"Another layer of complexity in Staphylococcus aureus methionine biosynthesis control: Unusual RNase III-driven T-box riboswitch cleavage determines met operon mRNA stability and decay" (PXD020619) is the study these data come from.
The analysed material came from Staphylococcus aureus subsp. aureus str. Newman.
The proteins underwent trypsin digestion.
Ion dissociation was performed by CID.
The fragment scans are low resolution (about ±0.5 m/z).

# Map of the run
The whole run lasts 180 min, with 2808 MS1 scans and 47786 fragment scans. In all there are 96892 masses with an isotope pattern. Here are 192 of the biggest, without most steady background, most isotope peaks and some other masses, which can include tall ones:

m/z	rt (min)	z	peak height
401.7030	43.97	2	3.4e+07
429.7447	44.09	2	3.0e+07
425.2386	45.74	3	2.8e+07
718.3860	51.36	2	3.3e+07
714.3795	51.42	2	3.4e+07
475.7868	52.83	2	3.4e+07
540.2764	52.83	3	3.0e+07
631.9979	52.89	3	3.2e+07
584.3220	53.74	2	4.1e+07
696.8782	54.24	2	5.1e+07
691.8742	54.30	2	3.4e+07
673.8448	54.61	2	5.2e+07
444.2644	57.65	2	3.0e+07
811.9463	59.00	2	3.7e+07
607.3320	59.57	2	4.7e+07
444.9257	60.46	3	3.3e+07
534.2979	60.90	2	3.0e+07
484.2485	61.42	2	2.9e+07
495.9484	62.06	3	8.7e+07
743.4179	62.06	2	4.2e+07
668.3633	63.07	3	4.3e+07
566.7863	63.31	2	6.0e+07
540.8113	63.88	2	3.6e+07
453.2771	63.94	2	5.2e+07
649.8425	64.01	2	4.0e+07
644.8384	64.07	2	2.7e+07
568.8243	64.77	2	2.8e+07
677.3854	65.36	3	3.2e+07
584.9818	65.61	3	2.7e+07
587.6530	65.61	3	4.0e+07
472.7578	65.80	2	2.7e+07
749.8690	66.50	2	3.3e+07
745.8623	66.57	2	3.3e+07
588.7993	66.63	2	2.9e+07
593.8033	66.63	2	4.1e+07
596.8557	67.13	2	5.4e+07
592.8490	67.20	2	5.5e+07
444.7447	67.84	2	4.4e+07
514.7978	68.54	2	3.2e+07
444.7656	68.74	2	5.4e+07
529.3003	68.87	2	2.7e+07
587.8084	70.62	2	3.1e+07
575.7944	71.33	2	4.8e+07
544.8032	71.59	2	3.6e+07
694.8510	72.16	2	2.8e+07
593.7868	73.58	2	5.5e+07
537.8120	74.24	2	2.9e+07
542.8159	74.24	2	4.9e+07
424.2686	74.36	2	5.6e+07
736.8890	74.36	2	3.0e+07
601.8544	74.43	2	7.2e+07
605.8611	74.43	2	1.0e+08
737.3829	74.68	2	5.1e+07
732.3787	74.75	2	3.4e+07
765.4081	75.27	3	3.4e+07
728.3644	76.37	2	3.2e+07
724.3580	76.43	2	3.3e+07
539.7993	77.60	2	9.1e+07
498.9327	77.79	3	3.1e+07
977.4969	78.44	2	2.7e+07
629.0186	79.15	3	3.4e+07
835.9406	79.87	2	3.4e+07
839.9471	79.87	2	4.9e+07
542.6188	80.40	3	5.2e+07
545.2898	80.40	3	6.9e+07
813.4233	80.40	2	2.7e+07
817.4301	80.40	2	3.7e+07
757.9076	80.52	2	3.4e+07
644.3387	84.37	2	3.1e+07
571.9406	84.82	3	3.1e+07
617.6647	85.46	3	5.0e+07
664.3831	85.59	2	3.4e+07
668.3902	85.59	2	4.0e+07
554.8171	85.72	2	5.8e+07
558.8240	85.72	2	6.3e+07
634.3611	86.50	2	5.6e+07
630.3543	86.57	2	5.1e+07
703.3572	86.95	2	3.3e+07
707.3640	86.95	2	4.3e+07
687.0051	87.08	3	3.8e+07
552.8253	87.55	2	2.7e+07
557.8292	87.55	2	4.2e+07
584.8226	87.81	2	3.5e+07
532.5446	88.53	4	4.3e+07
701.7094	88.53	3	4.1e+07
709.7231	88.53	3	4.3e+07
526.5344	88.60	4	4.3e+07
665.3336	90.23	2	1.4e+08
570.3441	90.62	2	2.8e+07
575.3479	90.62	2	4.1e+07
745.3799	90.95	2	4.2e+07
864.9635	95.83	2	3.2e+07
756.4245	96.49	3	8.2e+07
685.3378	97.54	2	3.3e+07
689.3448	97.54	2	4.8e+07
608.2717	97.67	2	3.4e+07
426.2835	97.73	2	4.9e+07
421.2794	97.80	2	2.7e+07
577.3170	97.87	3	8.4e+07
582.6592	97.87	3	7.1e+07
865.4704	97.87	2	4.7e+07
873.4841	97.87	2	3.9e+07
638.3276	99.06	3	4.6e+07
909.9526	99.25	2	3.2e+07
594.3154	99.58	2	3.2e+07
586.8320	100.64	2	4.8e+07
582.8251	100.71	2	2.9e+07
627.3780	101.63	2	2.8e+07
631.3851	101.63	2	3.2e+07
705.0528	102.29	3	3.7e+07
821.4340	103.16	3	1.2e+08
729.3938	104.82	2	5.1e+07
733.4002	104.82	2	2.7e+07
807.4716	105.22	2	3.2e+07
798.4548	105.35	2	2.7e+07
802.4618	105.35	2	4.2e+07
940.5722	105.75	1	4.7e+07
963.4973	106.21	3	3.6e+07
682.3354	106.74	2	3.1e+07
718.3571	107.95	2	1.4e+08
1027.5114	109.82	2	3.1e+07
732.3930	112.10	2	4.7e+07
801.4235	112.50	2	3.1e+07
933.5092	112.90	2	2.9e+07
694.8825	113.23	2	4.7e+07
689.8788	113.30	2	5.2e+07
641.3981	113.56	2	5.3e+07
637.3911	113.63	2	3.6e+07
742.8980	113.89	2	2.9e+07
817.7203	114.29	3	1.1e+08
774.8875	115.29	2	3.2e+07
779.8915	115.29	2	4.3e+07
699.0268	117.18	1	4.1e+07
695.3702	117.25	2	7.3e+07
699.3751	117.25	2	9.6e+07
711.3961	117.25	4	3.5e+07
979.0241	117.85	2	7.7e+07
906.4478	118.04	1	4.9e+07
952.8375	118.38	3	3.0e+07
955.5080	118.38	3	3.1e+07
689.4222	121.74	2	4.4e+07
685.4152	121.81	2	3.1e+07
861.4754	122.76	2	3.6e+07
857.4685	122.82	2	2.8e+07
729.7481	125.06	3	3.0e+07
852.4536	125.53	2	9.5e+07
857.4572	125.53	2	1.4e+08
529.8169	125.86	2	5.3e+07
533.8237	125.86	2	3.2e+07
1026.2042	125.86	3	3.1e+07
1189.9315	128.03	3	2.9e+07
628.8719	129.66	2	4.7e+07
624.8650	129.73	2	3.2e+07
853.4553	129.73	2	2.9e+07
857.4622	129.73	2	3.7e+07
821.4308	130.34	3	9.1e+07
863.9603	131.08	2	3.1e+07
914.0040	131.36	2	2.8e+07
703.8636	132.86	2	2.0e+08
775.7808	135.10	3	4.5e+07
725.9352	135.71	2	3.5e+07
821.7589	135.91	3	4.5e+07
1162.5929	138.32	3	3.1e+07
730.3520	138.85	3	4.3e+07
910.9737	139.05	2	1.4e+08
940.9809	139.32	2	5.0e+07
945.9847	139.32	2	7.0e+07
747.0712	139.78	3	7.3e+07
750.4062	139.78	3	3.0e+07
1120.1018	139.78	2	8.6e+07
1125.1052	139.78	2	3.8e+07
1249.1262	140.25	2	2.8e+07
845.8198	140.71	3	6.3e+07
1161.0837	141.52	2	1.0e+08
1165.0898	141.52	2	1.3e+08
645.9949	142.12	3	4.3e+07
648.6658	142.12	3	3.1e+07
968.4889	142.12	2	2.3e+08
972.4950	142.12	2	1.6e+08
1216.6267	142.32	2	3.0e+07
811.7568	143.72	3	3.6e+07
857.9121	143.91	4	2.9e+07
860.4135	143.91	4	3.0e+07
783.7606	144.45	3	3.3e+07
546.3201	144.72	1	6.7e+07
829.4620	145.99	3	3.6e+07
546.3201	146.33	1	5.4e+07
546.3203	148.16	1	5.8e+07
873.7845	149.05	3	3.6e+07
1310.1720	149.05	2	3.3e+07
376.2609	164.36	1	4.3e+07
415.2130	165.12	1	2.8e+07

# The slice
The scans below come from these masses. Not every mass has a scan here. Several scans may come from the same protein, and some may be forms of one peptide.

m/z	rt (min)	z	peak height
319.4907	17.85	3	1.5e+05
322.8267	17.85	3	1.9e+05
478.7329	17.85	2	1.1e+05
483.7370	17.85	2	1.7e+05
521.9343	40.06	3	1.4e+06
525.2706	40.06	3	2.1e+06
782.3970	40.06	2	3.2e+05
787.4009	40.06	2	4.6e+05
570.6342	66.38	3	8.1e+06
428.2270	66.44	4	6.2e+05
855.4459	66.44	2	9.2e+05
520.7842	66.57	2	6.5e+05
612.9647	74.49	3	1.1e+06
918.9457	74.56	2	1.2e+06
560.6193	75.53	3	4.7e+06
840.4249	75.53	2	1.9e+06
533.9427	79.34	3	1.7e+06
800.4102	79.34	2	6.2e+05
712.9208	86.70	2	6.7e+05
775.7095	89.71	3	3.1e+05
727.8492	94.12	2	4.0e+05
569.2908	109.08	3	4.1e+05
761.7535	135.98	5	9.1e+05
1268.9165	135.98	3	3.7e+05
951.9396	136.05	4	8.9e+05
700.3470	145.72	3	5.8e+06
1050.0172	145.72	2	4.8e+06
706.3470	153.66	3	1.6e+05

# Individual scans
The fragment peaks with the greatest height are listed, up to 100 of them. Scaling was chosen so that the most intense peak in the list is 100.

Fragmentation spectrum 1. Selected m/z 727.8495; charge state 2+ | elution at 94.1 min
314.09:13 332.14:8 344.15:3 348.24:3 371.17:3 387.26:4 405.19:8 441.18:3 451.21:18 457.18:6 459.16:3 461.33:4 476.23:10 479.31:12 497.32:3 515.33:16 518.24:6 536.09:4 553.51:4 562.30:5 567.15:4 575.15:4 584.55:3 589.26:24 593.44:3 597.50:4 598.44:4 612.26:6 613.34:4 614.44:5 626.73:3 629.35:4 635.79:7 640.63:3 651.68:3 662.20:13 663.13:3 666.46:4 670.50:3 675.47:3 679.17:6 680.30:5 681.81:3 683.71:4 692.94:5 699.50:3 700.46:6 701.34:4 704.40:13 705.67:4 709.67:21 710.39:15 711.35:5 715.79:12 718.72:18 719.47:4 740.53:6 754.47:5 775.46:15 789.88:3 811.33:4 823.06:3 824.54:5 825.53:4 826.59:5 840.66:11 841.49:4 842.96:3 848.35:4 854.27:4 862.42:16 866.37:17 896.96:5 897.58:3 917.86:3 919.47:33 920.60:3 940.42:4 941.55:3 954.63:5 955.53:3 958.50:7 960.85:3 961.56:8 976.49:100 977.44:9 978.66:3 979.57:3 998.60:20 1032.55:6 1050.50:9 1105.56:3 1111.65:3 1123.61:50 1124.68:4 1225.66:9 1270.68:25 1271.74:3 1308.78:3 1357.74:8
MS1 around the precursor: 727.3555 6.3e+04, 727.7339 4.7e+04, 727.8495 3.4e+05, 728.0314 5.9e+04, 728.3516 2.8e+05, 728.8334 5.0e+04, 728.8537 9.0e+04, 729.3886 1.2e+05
Best hit: PSFFGGSADLAGSNK
Estimated confidence: 99%
Lower-ranked matches: nothing close
Identified fragments:
314.09  b3-H2O
332.14  b3
348.24  y3
387.26  y4-H2O
405.19  y4
451.21  a4
461.33  b4-H2O
476.23  y5
479.31  b4
518.24  b5-H2O
589.26  y6
704.40  y7
718.72  parent-H2O++
775.46  y8
848.35  b9-H2O
862.42  y9
866.37  b9
919.47  y10
920.60  y10 iso1
958.50  y11-H2O
976.49  y11
977.44  y11 iso1
979.57  b10
1032.55  b11-H2O
1050.50  b11
1105.56  y12-H2O
1123.61  y12
1124.68  y12 iso1
1270.68  y13
1271.74  y13 iso1
1357.74  y14

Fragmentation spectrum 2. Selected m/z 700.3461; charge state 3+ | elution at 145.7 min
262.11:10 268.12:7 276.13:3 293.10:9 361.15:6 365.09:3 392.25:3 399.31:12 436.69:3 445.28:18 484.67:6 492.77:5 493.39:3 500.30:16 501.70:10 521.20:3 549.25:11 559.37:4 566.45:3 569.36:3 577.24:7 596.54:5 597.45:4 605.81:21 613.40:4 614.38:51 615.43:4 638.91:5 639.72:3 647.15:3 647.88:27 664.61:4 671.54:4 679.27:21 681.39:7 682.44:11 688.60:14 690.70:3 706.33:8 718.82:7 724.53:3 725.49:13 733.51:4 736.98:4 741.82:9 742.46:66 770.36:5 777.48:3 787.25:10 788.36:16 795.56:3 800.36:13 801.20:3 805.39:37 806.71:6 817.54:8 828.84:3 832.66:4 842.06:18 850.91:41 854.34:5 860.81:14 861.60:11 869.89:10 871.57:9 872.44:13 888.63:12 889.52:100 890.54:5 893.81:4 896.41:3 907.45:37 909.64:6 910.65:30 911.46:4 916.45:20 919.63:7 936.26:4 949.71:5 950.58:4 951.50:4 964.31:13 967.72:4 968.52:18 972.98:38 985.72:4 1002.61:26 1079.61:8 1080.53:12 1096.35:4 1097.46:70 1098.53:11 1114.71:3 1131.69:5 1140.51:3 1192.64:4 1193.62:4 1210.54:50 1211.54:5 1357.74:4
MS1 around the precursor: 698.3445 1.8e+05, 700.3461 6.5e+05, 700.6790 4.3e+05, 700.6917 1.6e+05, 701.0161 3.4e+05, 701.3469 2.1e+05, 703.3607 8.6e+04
Best hit: FNVSEEVYEIFQNTMLK[Label:13C(6)15N(2)]
Estimated confidence: 99%
Lower-ranked matches: nothing close
Identified fragments:
262.11  b2
361.15  b3
399.31  y3
445.28  y7++
500.30  y4
501.70  y8++
549.25  b9++
559.37  b5-H2O
566.45  y9++
577.24  b5
605.81  b10++
614.38  y5
615.43  y5 iso1
647.88  y10++
679.27  b11++
688.60  y11-H2O++
706.33  b6
725.49  y6-NH3
742.46  y6
788.36  b7-NH3
800.36  b13++
805.39  b7
842.06  b14-H2O++
850.91  b14++
869.89  y14++
871.57  y7-H2O
872.44  y7-NH3
889.52  y7
890.54  y7 iso1
907.45  b15-H2O++
910.65  y15-H2O++
916.45  b15++
919.63  y15++
968.52  b8
972.98  b16++
1002.61  y8
1080.53  b9-NH3
1097.46  b9
1098.53  b9 iso1
1131.69  y9
1210.54  b10
1211.54  b10 iso1
1357.74  b11

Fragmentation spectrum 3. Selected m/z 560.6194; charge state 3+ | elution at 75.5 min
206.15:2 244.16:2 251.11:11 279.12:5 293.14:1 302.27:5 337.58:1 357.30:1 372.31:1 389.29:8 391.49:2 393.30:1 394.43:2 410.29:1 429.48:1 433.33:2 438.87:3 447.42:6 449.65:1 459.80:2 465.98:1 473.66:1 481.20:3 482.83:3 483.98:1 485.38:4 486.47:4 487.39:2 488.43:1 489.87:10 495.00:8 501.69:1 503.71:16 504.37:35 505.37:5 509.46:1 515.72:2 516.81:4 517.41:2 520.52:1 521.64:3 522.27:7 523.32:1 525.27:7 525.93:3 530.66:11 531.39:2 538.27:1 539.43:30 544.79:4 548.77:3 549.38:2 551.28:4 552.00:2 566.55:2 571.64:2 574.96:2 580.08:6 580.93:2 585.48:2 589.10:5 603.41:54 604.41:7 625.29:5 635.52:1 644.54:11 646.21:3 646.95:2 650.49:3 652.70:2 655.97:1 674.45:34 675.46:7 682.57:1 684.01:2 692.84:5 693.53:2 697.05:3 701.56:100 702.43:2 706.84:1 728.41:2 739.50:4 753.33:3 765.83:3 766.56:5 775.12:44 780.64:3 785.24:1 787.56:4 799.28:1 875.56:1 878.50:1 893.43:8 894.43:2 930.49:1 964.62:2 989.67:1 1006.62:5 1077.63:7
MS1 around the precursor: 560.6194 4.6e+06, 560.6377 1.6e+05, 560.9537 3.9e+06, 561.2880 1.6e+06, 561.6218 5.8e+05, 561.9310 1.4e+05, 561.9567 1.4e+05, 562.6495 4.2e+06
Best hit: MFNEKDQLAVDTLR
Estimated confidence: 99%
Lower-ranked matches: nothing close
Identified fragments:
251.11  a2
279.12  b2
302.27  y5++
389.29  y3
447.42  b7++
495.00  b8-H2O++
503.71  b8++
504.37  y4
505.37  y4 iso1
522.27  b4
523.32  b4 iso1
530.66  b9-H2O++ or b9-NH3++
539.43  b9++
585.48  y5-H2O
589.10  b10++
603.41  y5
604.41  y5 iso1
644.54  y11++
650.49  b5
674.45  y6
675.46  y6 iso1
697.05  b12++
701.56  y12++
753.33  b13++
775.12  y13++
787.56  y7
893.43  b7
894.43  b7 iso1
1006.62  b8
1077.63  b9

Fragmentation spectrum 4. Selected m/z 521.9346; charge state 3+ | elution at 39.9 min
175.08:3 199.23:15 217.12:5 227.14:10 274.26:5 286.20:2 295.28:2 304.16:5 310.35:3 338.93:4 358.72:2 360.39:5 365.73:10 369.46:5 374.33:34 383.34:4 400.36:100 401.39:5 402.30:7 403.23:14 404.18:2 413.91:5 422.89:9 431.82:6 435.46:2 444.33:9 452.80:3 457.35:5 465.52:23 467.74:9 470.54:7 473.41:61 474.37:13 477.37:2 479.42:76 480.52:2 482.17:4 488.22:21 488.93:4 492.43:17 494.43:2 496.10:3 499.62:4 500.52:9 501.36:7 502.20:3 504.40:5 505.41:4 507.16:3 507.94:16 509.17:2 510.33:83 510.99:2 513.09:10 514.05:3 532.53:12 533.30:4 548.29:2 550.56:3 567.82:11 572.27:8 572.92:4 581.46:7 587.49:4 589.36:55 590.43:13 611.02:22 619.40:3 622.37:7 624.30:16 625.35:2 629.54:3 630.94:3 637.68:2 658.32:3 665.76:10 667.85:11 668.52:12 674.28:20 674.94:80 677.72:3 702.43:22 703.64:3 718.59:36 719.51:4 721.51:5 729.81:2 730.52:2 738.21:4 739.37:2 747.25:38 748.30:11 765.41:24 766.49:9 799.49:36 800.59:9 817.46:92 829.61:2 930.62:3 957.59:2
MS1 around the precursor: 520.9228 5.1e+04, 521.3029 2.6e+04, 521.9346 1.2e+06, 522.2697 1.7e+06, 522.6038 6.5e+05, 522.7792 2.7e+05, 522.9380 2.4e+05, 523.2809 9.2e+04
Best hit: AGTNGVHGAPLGEVER
Estimated confidence: 99%
Lower-ranked matches: nothing close
Identified fragments:
175.08  y1
304.16  y2
374.33  b9-H2O++
400.36  y7++
403.23  y3
404.18  y3 iso1
422.89  b10-H2O++
479.42  y14+++ or b11-H2O++
488.22  b11++
507.94  b12-H2O++
589.36  y5
590.43  y5 iso1
611.02  y12++
667.85  y13++
702.43  y6
718.59  y14++
747.25  y15++
765.41  b9
766.49  b9 iso1
799.49  y7
800.59  y7 iso1
957.59  b11-H2O

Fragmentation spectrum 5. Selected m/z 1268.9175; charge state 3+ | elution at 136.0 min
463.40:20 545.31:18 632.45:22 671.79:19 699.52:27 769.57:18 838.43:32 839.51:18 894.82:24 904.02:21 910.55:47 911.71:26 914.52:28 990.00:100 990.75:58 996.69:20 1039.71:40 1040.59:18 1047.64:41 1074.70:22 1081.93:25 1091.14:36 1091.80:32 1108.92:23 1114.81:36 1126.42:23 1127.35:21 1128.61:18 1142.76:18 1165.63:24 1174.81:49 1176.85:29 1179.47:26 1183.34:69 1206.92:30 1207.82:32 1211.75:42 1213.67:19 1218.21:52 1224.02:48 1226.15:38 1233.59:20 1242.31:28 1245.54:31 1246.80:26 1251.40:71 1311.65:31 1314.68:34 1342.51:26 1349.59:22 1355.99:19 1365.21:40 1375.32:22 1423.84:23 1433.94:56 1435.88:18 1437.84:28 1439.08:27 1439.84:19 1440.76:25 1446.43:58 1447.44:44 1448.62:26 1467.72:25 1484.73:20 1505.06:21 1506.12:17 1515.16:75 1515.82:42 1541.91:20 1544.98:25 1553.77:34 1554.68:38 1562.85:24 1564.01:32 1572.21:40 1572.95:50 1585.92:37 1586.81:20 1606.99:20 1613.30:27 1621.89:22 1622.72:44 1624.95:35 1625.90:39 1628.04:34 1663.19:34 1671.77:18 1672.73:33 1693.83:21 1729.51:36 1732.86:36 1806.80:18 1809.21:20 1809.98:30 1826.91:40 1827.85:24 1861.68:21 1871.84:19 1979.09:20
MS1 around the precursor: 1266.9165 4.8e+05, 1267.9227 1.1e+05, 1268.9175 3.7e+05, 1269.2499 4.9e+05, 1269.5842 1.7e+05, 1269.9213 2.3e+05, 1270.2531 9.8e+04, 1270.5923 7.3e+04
Best hit: EGYNVVDHYTYVLASDGDLMEGISHEAASFAGHNK[Label:13C(6)15N(2)]
Estimated confidence: 99%
Lower-ranked matches: nothing close
Identified fragments:
463.40  y4
545.31  b5-H2O
632.45  y12++
671.79  b11++
904.02  y17++
910.55  y9
911.71  y9 iso1
914.52  b8
990.00  y19++
1039.71  y10
1040.59  y10 iso1
1047.64  y20++
1091.14  y21++
1114.81  y31+++
1176.85  y11
1183.34  y23++
1226.15  y34+++
1355.99  y26-H2O++
1433.94  y14
1440.76  b12
1446.43  y27++
1515.16  y28++
1553.77  b13
1562.85  y15 or b29++
1572.21  y29++
1606.99  b14-H2O
1621.89  y30++
1624.95  b14
1625.90  b14 iso1
1671.77  y31++ or b31++
1693.83  y16
1806.80  y17
1809.98  y33++ or b16-NH3
1826.91  b16
1827.85  b16 iso1
1979.09  y19

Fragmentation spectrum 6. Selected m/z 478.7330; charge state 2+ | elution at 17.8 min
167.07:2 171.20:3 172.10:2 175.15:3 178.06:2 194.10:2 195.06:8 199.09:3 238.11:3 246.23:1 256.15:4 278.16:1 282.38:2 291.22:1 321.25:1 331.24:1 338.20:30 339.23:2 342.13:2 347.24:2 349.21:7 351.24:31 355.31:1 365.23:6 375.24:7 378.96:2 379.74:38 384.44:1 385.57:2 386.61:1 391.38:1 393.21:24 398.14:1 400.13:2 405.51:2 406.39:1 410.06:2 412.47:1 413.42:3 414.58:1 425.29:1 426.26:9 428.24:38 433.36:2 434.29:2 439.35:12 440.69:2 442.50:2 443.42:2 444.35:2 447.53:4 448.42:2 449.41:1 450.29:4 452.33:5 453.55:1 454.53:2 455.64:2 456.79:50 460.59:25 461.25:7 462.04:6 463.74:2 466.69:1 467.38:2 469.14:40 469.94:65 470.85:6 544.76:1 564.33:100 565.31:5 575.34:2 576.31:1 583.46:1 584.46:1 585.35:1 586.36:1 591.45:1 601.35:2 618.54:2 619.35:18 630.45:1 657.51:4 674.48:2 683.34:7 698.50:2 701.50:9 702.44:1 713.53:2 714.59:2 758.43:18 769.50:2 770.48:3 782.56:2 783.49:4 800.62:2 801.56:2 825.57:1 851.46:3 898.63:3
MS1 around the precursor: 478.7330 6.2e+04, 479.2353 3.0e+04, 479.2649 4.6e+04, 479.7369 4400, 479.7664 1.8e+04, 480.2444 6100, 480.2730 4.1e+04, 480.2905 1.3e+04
Best hit: TPGHPEYR
Estimated confidence: 99%
Lower-ranked matches: nothing close
Identified fragments:
171.20  a2
175.15  y1
199.09  b2
238.11  b3-H2O
256.15  b3
338.20  y2
351.24  y5++
365.23  a4
375.24  b4-H2O
379.74  y6++
393.21  b4
428.24  y7++
450.29  y3-NH3
467.38  y3
469.94  parent-H2O++
564.33  y4
565.31  y4 iso1
619.35  b6
683.34  y5-H2O
701.50  y5
702.44  y5 iso1
758.43  y6

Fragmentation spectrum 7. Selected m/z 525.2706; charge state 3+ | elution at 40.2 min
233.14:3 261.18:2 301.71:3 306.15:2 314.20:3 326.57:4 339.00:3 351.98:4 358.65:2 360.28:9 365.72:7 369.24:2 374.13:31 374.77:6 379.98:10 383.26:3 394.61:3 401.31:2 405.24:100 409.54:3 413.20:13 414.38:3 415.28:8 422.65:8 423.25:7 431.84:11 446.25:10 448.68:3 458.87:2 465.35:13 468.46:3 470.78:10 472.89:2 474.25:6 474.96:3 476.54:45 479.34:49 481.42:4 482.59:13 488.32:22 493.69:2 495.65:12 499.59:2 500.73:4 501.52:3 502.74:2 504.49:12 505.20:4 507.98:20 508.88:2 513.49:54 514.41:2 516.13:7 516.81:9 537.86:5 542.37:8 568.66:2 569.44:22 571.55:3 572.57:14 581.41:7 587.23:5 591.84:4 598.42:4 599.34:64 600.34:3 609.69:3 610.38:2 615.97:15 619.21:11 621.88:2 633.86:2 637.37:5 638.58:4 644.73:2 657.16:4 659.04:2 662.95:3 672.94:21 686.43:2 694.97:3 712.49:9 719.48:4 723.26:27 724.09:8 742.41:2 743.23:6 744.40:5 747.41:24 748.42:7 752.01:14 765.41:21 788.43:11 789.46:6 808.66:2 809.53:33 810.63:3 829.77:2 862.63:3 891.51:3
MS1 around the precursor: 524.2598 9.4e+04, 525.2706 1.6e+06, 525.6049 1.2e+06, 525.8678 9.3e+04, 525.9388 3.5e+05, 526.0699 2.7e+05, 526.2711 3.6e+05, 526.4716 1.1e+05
Compared with scan 4, the neutral mass is about 10.01 Da heavier. Recurring here: scan 4's b9 and b11++. Shifted by that mass: scan 4's y2 to 314.20, y3 to 413.20, y5 to 599.34, y6 to 712.49, y7 to 809.53.
Best hit: AGTNGVHGAPLGEVER[Label:13C(6)15N(4)]
Estimated confidence: 99%
Lower-ranked matches: nothing close
Identified fragments:
314.20  y2
374.13  b9-H2O++
401.31  b5
405.24  y7++ or y12-H2O+++
413.20  y3
414.38  y3 iso1
431.84  b10++ or y8-H2O++
479.34  b11-H2O++
488.32  b11++
507.98  b12-H2O++
516.81  b12++
542.37  y4
599.34  y5
600.34  y5 iso1
615.97  y12++
637.37  b7
672.94  y13++
712.49  y6
723.26  y14++
747.41  b9-H2O
748.42  b9-H2O iso1
752.01  y15++
765.41  b9
809.53  y7
810.63  y7 iso1

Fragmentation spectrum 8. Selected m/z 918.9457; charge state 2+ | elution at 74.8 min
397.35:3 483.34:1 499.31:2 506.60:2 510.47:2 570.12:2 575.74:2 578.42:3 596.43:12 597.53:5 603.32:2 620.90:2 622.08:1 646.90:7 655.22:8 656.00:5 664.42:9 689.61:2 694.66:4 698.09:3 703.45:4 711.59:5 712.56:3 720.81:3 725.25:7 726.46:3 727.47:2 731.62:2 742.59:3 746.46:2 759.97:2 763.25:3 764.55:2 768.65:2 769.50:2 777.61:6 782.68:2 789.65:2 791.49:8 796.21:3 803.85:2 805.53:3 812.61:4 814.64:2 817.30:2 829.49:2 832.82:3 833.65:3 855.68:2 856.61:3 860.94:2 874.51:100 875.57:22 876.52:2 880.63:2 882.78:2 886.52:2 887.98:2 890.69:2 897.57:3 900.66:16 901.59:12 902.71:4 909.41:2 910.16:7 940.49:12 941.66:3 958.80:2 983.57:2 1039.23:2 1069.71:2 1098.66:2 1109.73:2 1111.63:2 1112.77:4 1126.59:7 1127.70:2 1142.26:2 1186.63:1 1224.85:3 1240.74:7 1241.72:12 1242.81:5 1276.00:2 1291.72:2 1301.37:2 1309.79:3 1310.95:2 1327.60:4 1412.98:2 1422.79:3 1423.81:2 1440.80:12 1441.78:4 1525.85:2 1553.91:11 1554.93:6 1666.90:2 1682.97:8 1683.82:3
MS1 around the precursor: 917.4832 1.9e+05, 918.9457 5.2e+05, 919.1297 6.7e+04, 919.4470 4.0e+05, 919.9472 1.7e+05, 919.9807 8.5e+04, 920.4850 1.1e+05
Best hit: R[Label:13C(6)15N(4)]ANEDESQWNSLLEK[Label:13C(6)15N(2)]
Estimated confidence: 99%
Lower-ranked matches: nothing close
Identified fragments:
397.35  y3
510.47  y4
578.42  b5-H2O
596.43  b5
597.53  y5
664.42  b11++
711.59  y6
712.56  y6 iso1
791.49  y13-H2O++
812.61  b7
897.57  y7
910.16  parent-H2O++
940.49  b8
941.66  b8 iso1
1112.77  y9
1126.59  b9
1127.70  b9 iso1
1240.74  b10
1241.72  y10
1242.81  y10 iso1
1309.79  b11-H2O
1310.95  b11-H2O iso1
1327.60  b11
1422.79  b12-H2O
1440.80  b12
1441.78  b12 iso1
1553.91  b13
1554.93  b13 iso1
1682.97  b14
1683.82  b14 iso1

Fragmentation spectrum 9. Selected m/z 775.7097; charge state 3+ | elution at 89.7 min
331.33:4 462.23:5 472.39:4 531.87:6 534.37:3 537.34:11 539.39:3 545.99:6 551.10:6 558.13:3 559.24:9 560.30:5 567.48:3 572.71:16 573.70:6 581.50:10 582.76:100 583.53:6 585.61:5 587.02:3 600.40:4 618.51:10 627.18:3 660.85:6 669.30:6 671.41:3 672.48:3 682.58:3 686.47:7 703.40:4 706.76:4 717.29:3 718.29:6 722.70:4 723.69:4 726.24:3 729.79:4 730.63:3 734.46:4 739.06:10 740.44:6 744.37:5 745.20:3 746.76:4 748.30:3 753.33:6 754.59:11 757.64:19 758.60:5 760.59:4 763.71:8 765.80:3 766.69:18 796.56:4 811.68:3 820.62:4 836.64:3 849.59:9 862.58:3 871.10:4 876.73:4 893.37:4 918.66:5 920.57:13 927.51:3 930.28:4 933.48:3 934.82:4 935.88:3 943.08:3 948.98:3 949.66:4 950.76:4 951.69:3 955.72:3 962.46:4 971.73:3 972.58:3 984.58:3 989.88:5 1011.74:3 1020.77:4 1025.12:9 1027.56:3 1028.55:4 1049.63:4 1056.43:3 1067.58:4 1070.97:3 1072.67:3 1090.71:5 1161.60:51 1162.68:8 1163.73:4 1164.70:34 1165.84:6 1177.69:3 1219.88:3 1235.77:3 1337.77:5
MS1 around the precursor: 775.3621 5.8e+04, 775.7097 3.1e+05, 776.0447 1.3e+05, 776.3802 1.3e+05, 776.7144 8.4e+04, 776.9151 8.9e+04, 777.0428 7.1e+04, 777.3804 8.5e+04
Best hit: ANSGHPGLPMGAAPM[Oxidation]AYTLWTR[Label:13C(6)15N(4)]
Estimated confidence: 99%
Lower-ranked matches: nothing close
Identified fragments:
472.39  y3
572.71  b13-H2O++ or b13-NH3++
581.50  b13++
582.76  y9++
618.51  y10++
686.47  y5
703.40  b15++
734.46  b8
739.06  b16++ or y13-H2O++
849.59  y6
920.57  y7
927.51  b19++
962.46  b10
1067.58  y8
1161.60  b13
1162.68  b13 iso1
1164.70  y9
1165.84  y9 iso1
1235.77  y10

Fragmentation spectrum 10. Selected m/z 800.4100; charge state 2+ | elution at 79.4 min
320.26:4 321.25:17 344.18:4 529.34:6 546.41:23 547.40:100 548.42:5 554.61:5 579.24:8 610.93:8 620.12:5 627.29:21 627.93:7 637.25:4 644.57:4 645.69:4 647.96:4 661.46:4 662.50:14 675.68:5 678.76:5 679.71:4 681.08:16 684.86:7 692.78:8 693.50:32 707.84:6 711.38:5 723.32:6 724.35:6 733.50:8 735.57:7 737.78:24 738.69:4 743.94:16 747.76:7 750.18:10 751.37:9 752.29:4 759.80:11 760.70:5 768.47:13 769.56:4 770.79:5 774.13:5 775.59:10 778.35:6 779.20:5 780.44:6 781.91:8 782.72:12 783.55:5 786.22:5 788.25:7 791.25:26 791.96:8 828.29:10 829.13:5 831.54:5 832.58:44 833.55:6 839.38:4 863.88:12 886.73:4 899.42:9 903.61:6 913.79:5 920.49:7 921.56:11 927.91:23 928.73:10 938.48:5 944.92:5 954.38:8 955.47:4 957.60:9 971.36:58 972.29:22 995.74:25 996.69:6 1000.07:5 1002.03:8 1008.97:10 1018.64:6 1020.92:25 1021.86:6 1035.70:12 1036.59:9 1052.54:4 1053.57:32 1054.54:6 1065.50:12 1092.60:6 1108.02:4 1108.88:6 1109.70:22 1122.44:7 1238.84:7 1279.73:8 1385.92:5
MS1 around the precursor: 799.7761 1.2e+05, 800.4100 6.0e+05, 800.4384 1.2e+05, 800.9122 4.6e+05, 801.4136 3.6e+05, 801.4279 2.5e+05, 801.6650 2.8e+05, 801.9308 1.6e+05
Best hit: LTFENYGLDPEK[Label:13C(6)15N(2)]R[Label:13C(6)15N(4)]
Estimated confidence: 99%
Lower-ranked matches: nothing close
Identified fragments:
321.25  y2
529.34  y4-H2O
546.41  y9-H2O++
547.40  y4
548.42  y4 iso1
610.93  y10-H2O++
662.50  y5
693.50  y11++
743.94  y12++
768.47  b6
769.56  b6 iso1
775.59  y6
832.58  y7
833.55  y7 iso1
920.49  b8-H2O
921.56  b8-NH3
938.48  b8
995.74  y8
996.69  y8 iso1
1053.57  b9
1054.54  b9 iso1
1092.60  y9-NH3
1109.70  y9
1238.84  y10
1279.73  b11
1385.92  y11

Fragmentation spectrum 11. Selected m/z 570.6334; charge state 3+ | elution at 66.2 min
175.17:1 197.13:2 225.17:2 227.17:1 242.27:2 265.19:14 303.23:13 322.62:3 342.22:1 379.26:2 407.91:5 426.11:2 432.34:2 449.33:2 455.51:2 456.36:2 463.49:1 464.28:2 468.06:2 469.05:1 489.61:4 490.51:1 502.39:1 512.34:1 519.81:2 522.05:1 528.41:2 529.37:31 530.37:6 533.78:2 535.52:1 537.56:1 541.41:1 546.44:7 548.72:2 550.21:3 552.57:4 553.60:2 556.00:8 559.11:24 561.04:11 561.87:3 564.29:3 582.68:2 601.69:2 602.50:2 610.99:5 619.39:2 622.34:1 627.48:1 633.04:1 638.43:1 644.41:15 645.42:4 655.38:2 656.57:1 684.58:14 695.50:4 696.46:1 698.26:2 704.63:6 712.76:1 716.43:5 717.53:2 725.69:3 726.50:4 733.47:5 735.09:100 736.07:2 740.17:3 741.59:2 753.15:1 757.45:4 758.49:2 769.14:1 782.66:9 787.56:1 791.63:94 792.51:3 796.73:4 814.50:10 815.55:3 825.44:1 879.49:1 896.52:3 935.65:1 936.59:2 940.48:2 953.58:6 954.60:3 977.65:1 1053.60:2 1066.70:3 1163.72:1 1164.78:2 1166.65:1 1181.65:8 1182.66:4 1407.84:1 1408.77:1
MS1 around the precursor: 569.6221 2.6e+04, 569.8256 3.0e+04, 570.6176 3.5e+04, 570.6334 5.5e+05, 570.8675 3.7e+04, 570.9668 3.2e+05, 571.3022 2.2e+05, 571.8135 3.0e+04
Best hit: KLTFENYGLDPEKR
Estimated confidence: 99%
Lower-ranked matches: nothing close
Identified fragments:
242.27  b2
265.19  y4++
303.23  y2
529.37  y4
530.37  y4 iso1
546.44  y9++
610.99  y10++
644.41  y5
645.42  y5 iso1
684.58  y11++
695.50  b12-H2O++
704.63  b12++
716.43  b6-NH3
717.53  b6-NH3 iso1
733.47  b6
735.09  y12++
757.45  y6
758.49  y6 iso1
782.66  y13-H2O++
791.63  y13++
814.50  y7
815.55  y7 iso1
896.52  b7
936.59  b8-NH3
953.58  b8
954.60  b8 iso1
1066.70  b9
1181.65  b10
1182.66  b10 iso1

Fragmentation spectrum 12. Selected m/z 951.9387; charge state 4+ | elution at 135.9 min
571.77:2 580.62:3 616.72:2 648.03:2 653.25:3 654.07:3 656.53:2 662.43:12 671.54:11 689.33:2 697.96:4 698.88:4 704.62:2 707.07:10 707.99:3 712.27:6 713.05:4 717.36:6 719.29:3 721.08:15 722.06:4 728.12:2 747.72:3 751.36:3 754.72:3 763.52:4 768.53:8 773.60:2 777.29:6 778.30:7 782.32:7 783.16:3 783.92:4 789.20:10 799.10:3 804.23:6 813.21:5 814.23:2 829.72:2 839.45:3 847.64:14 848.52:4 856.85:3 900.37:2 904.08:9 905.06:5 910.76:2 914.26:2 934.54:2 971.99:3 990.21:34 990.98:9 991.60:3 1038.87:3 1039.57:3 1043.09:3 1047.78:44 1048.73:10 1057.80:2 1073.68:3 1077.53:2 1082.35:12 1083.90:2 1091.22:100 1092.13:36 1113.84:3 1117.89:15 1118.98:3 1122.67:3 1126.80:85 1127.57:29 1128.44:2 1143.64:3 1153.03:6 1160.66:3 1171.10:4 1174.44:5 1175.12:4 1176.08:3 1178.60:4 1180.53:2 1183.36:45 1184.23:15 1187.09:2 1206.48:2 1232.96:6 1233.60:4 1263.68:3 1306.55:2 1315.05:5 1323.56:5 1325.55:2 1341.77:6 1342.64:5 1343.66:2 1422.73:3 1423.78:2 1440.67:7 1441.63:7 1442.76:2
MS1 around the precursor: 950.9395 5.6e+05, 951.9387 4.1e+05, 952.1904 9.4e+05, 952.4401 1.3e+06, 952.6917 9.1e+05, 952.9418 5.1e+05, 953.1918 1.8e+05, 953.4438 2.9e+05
The same neutral mass as scan 5, in a different charge state and at about the same time. Shared peaks include that scan's b11++, b12, y10, y17++, y19++, y20++, y21++ and y23++.
Best hit: EGYNVVDHYTYVLASDGDLMEGISHEAASFAGHNK[Label:13C(6)15N(2)]
Estimated confidence: 99%
Lower-ranked matches: nothing close
Identified fragments:
662.43  b6
671.54  b11++
721.08  b12++
768.53  y7
789.20  y23+++
839.45  y8
847.64  y16++ or b15-H2O++
904.08  y17++
990.21  y19++
1039.57  y10
1047.78  y20++
1077.53  b9
1091.22  y21++
1117.89  y22-H2O++
1126.80  y22++
1178.60  b10
1183.36  y23++
1263.68  y12
1341.77  b11
1342.64  b11 iso1
1440.67  b12
1441.63  b12 iso1

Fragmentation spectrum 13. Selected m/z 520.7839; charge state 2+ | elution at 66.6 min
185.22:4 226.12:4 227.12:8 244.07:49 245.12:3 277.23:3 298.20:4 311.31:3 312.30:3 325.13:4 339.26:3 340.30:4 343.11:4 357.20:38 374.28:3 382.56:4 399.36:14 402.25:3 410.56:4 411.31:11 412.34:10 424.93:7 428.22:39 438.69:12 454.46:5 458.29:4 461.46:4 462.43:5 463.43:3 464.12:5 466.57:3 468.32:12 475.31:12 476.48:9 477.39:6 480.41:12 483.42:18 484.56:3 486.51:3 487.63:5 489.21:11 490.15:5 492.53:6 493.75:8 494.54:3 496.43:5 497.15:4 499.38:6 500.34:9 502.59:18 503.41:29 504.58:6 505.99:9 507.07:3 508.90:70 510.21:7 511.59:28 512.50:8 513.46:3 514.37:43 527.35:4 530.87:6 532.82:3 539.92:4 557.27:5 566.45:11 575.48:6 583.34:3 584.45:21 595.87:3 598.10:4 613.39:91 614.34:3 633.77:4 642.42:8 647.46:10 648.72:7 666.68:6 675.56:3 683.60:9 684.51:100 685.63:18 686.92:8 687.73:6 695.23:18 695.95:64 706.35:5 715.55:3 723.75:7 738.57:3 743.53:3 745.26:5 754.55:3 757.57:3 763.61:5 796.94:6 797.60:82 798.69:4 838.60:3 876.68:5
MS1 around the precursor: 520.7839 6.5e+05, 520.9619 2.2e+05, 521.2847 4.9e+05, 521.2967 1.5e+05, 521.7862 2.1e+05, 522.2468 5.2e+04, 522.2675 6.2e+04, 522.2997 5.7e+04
Best hit: DQLAVDTLR[Label:13C(6)15N(4)]
Estimated confidence: 99%
Lower-ranked matches: nothing close
Identified fragments:
185.22  y1
226.12  b2-H2O
227.12  b2-NH3
244.07  b2
339.26  b3-H2O
340.30  b3-NH3
357.20  b3
399.36  y3
411.31  b4-NH3
428.22  b4
514.37  y4
527.35  b5
613.39  y5
642.42  b6
684.51  y6
685.63  y6 iso1
797.60  y7
798.69  y7 iso1

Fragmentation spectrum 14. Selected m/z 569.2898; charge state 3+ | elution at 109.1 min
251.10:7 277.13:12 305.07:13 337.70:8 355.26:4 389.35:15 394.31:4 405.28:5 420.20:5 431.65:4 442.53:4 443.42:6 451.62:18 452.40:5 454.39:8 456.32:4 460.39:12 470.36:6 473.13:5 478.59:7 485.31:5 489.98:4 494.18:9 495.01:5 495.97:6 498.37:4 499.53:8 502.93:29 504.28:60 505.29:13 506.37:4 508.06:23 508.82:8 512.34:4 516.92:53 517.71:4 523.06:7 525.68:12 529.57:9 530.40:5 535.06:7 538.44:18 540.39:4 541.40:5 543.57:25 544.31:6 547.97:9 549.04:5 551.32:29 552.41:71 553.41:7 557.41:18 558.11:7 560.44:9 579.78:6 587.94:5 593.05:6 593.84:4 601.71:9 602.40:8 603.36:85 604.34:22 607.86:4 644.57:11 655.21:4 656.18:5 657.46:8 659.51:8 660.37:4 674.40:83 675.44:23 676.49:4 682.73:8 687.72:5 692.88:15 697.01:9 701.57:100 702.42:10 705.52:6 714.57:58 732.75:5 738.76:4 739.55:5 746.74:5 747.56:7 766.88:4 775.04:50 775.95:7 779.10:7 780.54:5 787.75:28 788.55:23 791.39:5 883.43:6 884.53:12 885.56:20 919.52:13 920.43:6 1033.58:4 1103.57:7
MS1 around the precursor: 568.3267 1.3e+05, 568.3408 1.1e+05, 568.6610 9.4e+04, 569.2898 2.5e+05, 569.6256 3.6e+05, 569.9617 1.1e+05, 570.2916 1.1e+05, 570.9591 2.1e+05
Compared with scan 3, this peptide measures about 26.01 Da heavier. The peaks in common include that scan's y3, y4, y5, y6, y11++, y12++ and y13++. Moved by the same mass, divided by the ion's charge: that scan's b2 to 305.07, b7 to 919.52, b7++ to 460.39, b8++ to 516.92, b9 to 1103.57.
Best hit: [Delta:H(2)C(2)]-MFNEKDQLAVDTLR
Estimated confidence: 70%
Lower-ranked matches: other - 30%
Identified fragments:
277.13  a2
305.07  b2
337.70  y6++
389.35  y3
394.31  y7++
460.39  b7++
504.28  y4
505.29  y4 iso1
516.92  b8++
552.41  b9++
601.71  b10++
603.36  y5
604.34  y5 iso1
644.57  y11++
674.40  y6
675.44  y6 iso1
701.57  y12++
775.04  y13++
791.39  b6
919.52  b7
920.43  b7 iso1
1103.57  b9

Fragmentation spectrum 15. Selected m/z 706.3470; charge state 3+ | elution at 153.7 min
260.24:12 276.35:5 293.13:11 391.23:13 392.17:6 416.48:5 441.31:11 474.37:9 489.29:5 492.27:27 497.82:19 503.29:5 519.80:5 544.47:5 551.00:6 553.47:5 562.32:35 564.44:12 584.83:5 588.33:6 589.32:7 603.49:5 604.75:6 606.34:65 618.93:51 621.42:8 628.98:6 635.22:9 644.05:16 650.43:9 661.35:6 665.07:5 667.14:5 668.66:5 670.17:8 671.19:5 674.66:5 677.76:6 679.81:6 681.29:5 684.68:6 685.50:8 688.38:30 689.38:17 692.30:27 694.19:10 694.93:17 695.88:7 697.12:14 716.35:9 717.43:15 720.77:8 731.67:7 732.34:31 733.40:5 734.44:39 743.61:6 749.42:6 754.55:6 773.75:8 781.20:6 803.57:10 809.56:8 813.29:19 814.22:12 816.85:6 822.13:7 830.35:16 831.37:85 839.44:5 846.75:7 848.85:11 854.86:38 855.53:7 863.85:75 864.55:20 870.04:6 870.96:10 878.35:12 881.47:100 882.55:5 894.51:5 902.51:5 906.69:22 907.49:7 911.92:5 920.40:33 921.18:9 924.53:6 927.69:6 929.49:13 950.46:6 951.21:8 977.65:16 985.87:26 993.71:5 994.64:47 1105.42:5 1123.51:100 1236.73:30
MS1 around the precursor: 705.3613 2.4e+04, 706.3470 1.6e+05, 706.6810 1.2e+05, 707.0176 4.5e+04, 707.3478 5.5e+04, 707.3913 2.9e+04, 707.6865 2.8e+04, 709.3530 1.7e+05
Best hit: [Delta:H(2)C(2)]-FNVSEEVYEIFQNTMLK
Estimated confidence: 85%
Lower-ranked matches: other - 15%
Identified fragments:
260.24  y2
391.23  y3
441.31  y7++
474.37  b4 or y4-H2O
492.27  y4
497.82  y8++ or b8++
562.32  y9++ or b9++
588.33  y5-H2O
589.32  y5-NH3
606.34  y5
618.93  b10++
644.05  y10++
692.30  b11++
716.35  y6-H2O
717.43  y6-NH3
732.34  b6
733.40  b6 iso1
734.44  y6
831.37  b7
854.86  b14-H2O++
863.85  b14++
881.47  y7
882.55  y7 iso1
920.40  b15-H2O++
929.49  b15++
985.87  b16++
994.64  y8
1123.51  b9 or y9
1236.73  b10

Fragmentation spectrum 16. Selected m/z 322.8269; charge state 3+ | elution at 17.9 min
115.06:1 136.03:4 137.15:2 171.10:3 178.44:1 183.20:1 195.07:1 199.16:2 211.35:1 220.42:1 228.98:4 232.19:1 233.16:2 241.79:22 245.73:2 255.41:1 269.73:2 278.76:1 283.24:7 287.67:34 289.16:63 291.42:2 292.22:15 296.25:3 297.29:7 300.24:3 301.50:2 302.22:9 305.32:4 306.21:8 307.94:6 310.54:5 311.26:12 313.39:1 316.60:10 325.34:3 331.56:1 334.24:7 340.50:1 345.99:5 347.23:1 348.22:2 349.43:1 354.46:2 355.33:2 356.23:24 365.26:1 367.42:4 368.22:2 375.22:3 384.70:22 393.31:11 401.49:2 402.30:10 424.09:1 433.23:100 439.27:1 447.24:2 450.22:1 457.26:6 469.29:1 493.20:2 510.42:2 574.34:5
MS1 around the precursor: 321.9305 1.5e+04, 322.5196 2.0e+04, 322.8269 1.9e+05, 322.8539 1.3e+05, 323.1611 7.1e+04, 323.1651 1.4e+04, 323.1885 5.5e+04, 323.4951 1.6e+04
Relative to scan 6, this peptide measures about 10.01 Da heavier. The peaks in common include that scan's b4. Moved by the same mass, divided by the ion's charge: scan 6's y2 to 348.22, y4 to 574.34, y5++ to 356.23, y6++ to 384.70, y7++ to 433.23.
Best hit: TPGHPEYR[Label:13C(6)15N(4)]
Estimated confidence: 99%
Lower-ranked matches: nothing close
Identified fragments:
136.03  imm. Y
171.10  a2
287.67  y4++
289.16  y7+++
348.22  y2
356.23  y5++
384.70  y6++
393.31  b4
433.23  y7++
574.34  y4

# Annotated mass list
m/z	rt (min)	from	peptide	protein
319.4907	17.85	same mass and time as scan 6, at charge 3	TPGHPEYR	tkt
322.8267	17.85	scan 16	TPGHPEYR[Label:13C(6)15N(4)]	tkt
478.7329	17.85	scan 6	TPGHPEYR	tkt
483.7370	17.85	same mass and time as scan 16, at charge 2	TPGHPEYR[Label:13C(6)15N(4)]	tkt
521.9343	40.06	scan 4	AGTNGVHGAPLGEVER	tkt
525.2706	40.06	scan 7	AGTNGVHGAPLGEVER[Label:13C(6)15N(4)]	tkt
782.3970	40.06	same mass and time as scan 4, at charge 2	AGTNGVHGAPLGEVER	tkt
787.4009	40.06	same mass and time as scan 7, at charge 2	AGTNGVHGAPLGEVER[Label:13C(6)15N(4)]	tkt
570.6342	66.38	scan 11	KLTFENYGLDPEKR	tkt
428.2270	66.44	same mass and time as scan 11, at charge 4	KLTFENYGLDPEKR	tkt
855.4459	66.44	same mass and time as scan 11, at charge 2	KLTFENYGLDPEKR	tkt
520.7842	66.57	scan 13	DQLAVDTLR[Label:13C(6)15N(4)]	tkt
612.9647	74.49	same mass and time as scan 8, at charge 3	R[Label:13C(6)15N(4)]ANEDESQWNSLLEK[Label:13C(6)15N(2)]	tkt
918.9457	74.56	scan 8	R[Label:13C(6)15N(4)]ANEDESQWNSLLEK[Label:13C(6)15N(2)]	tkt
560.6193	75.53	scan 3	MFNEKDQLAVDTLR	tkt
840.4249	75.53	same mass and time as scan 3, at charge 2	MFNEKDQLAVDTLR	tkt
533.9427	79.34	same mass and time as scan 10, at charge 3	LTFENYGLDPEK[Label:13C(6)15N(2)]R[Label:13C(6)15N(4)]	tkt
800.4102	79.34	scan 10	LTFENYGLDPEK[Label:13C(6)15N(2)]R[Label:13C(6)15N(4)]	tkt
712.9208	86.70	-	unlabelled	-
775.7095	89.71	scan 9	ANSGHPGLPMGAAPM[Oxidation]AYTLWTR[Label:13C(6)15N(4)]	tkt
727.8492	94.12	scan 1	PSFFGGSADLAGSNK	tkt
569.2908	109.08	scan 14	[Delta:H(2)C(2)]-MFNEKDQLAVDTLR (uncertain)	tkt, if the peptide is right
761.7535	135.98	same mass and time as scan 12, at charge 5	EGYNVVDHYTYVLASDGDLMEGISHEAASFAGHNK[Label:13C(6)15N(2)]	tkt
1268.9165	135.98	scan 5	EGYNVVDHYTYVLASDGDLMEGISHEAASFAGHNK[Label:13C(6)15N(2)]	tkt
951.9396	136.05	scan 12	EGYNVVDHYTYVLASDGDLMEGISHEAASFAGHNK[Label:13C(6)15N(2)]	tkt
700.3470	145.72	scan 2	FNVSEEVYEIFQNTMLK[Label:13C(6)15N(2)]	tkt
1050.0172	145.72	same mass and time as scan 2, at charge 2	FNVSEEVYEIFQNTMLK[Label:13C(6)15N(2)]	tkt
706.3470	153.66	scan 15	[Delta:H(2)C(2)]-FNVSEEVYEIFQNTMLK	tkt

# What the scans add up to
- Scans 1, 2, 3, 4, 5, 6, 7, 8, 9, 10, 11, 12, 13, 15 and 16: 11 peptides of Transketolase (tkt, P66962). These scans cover residues 1-14, 24-45, 98-105, 141-175, 255-316 and 371-385 of its 662 residues. Scan 14 may belong here too.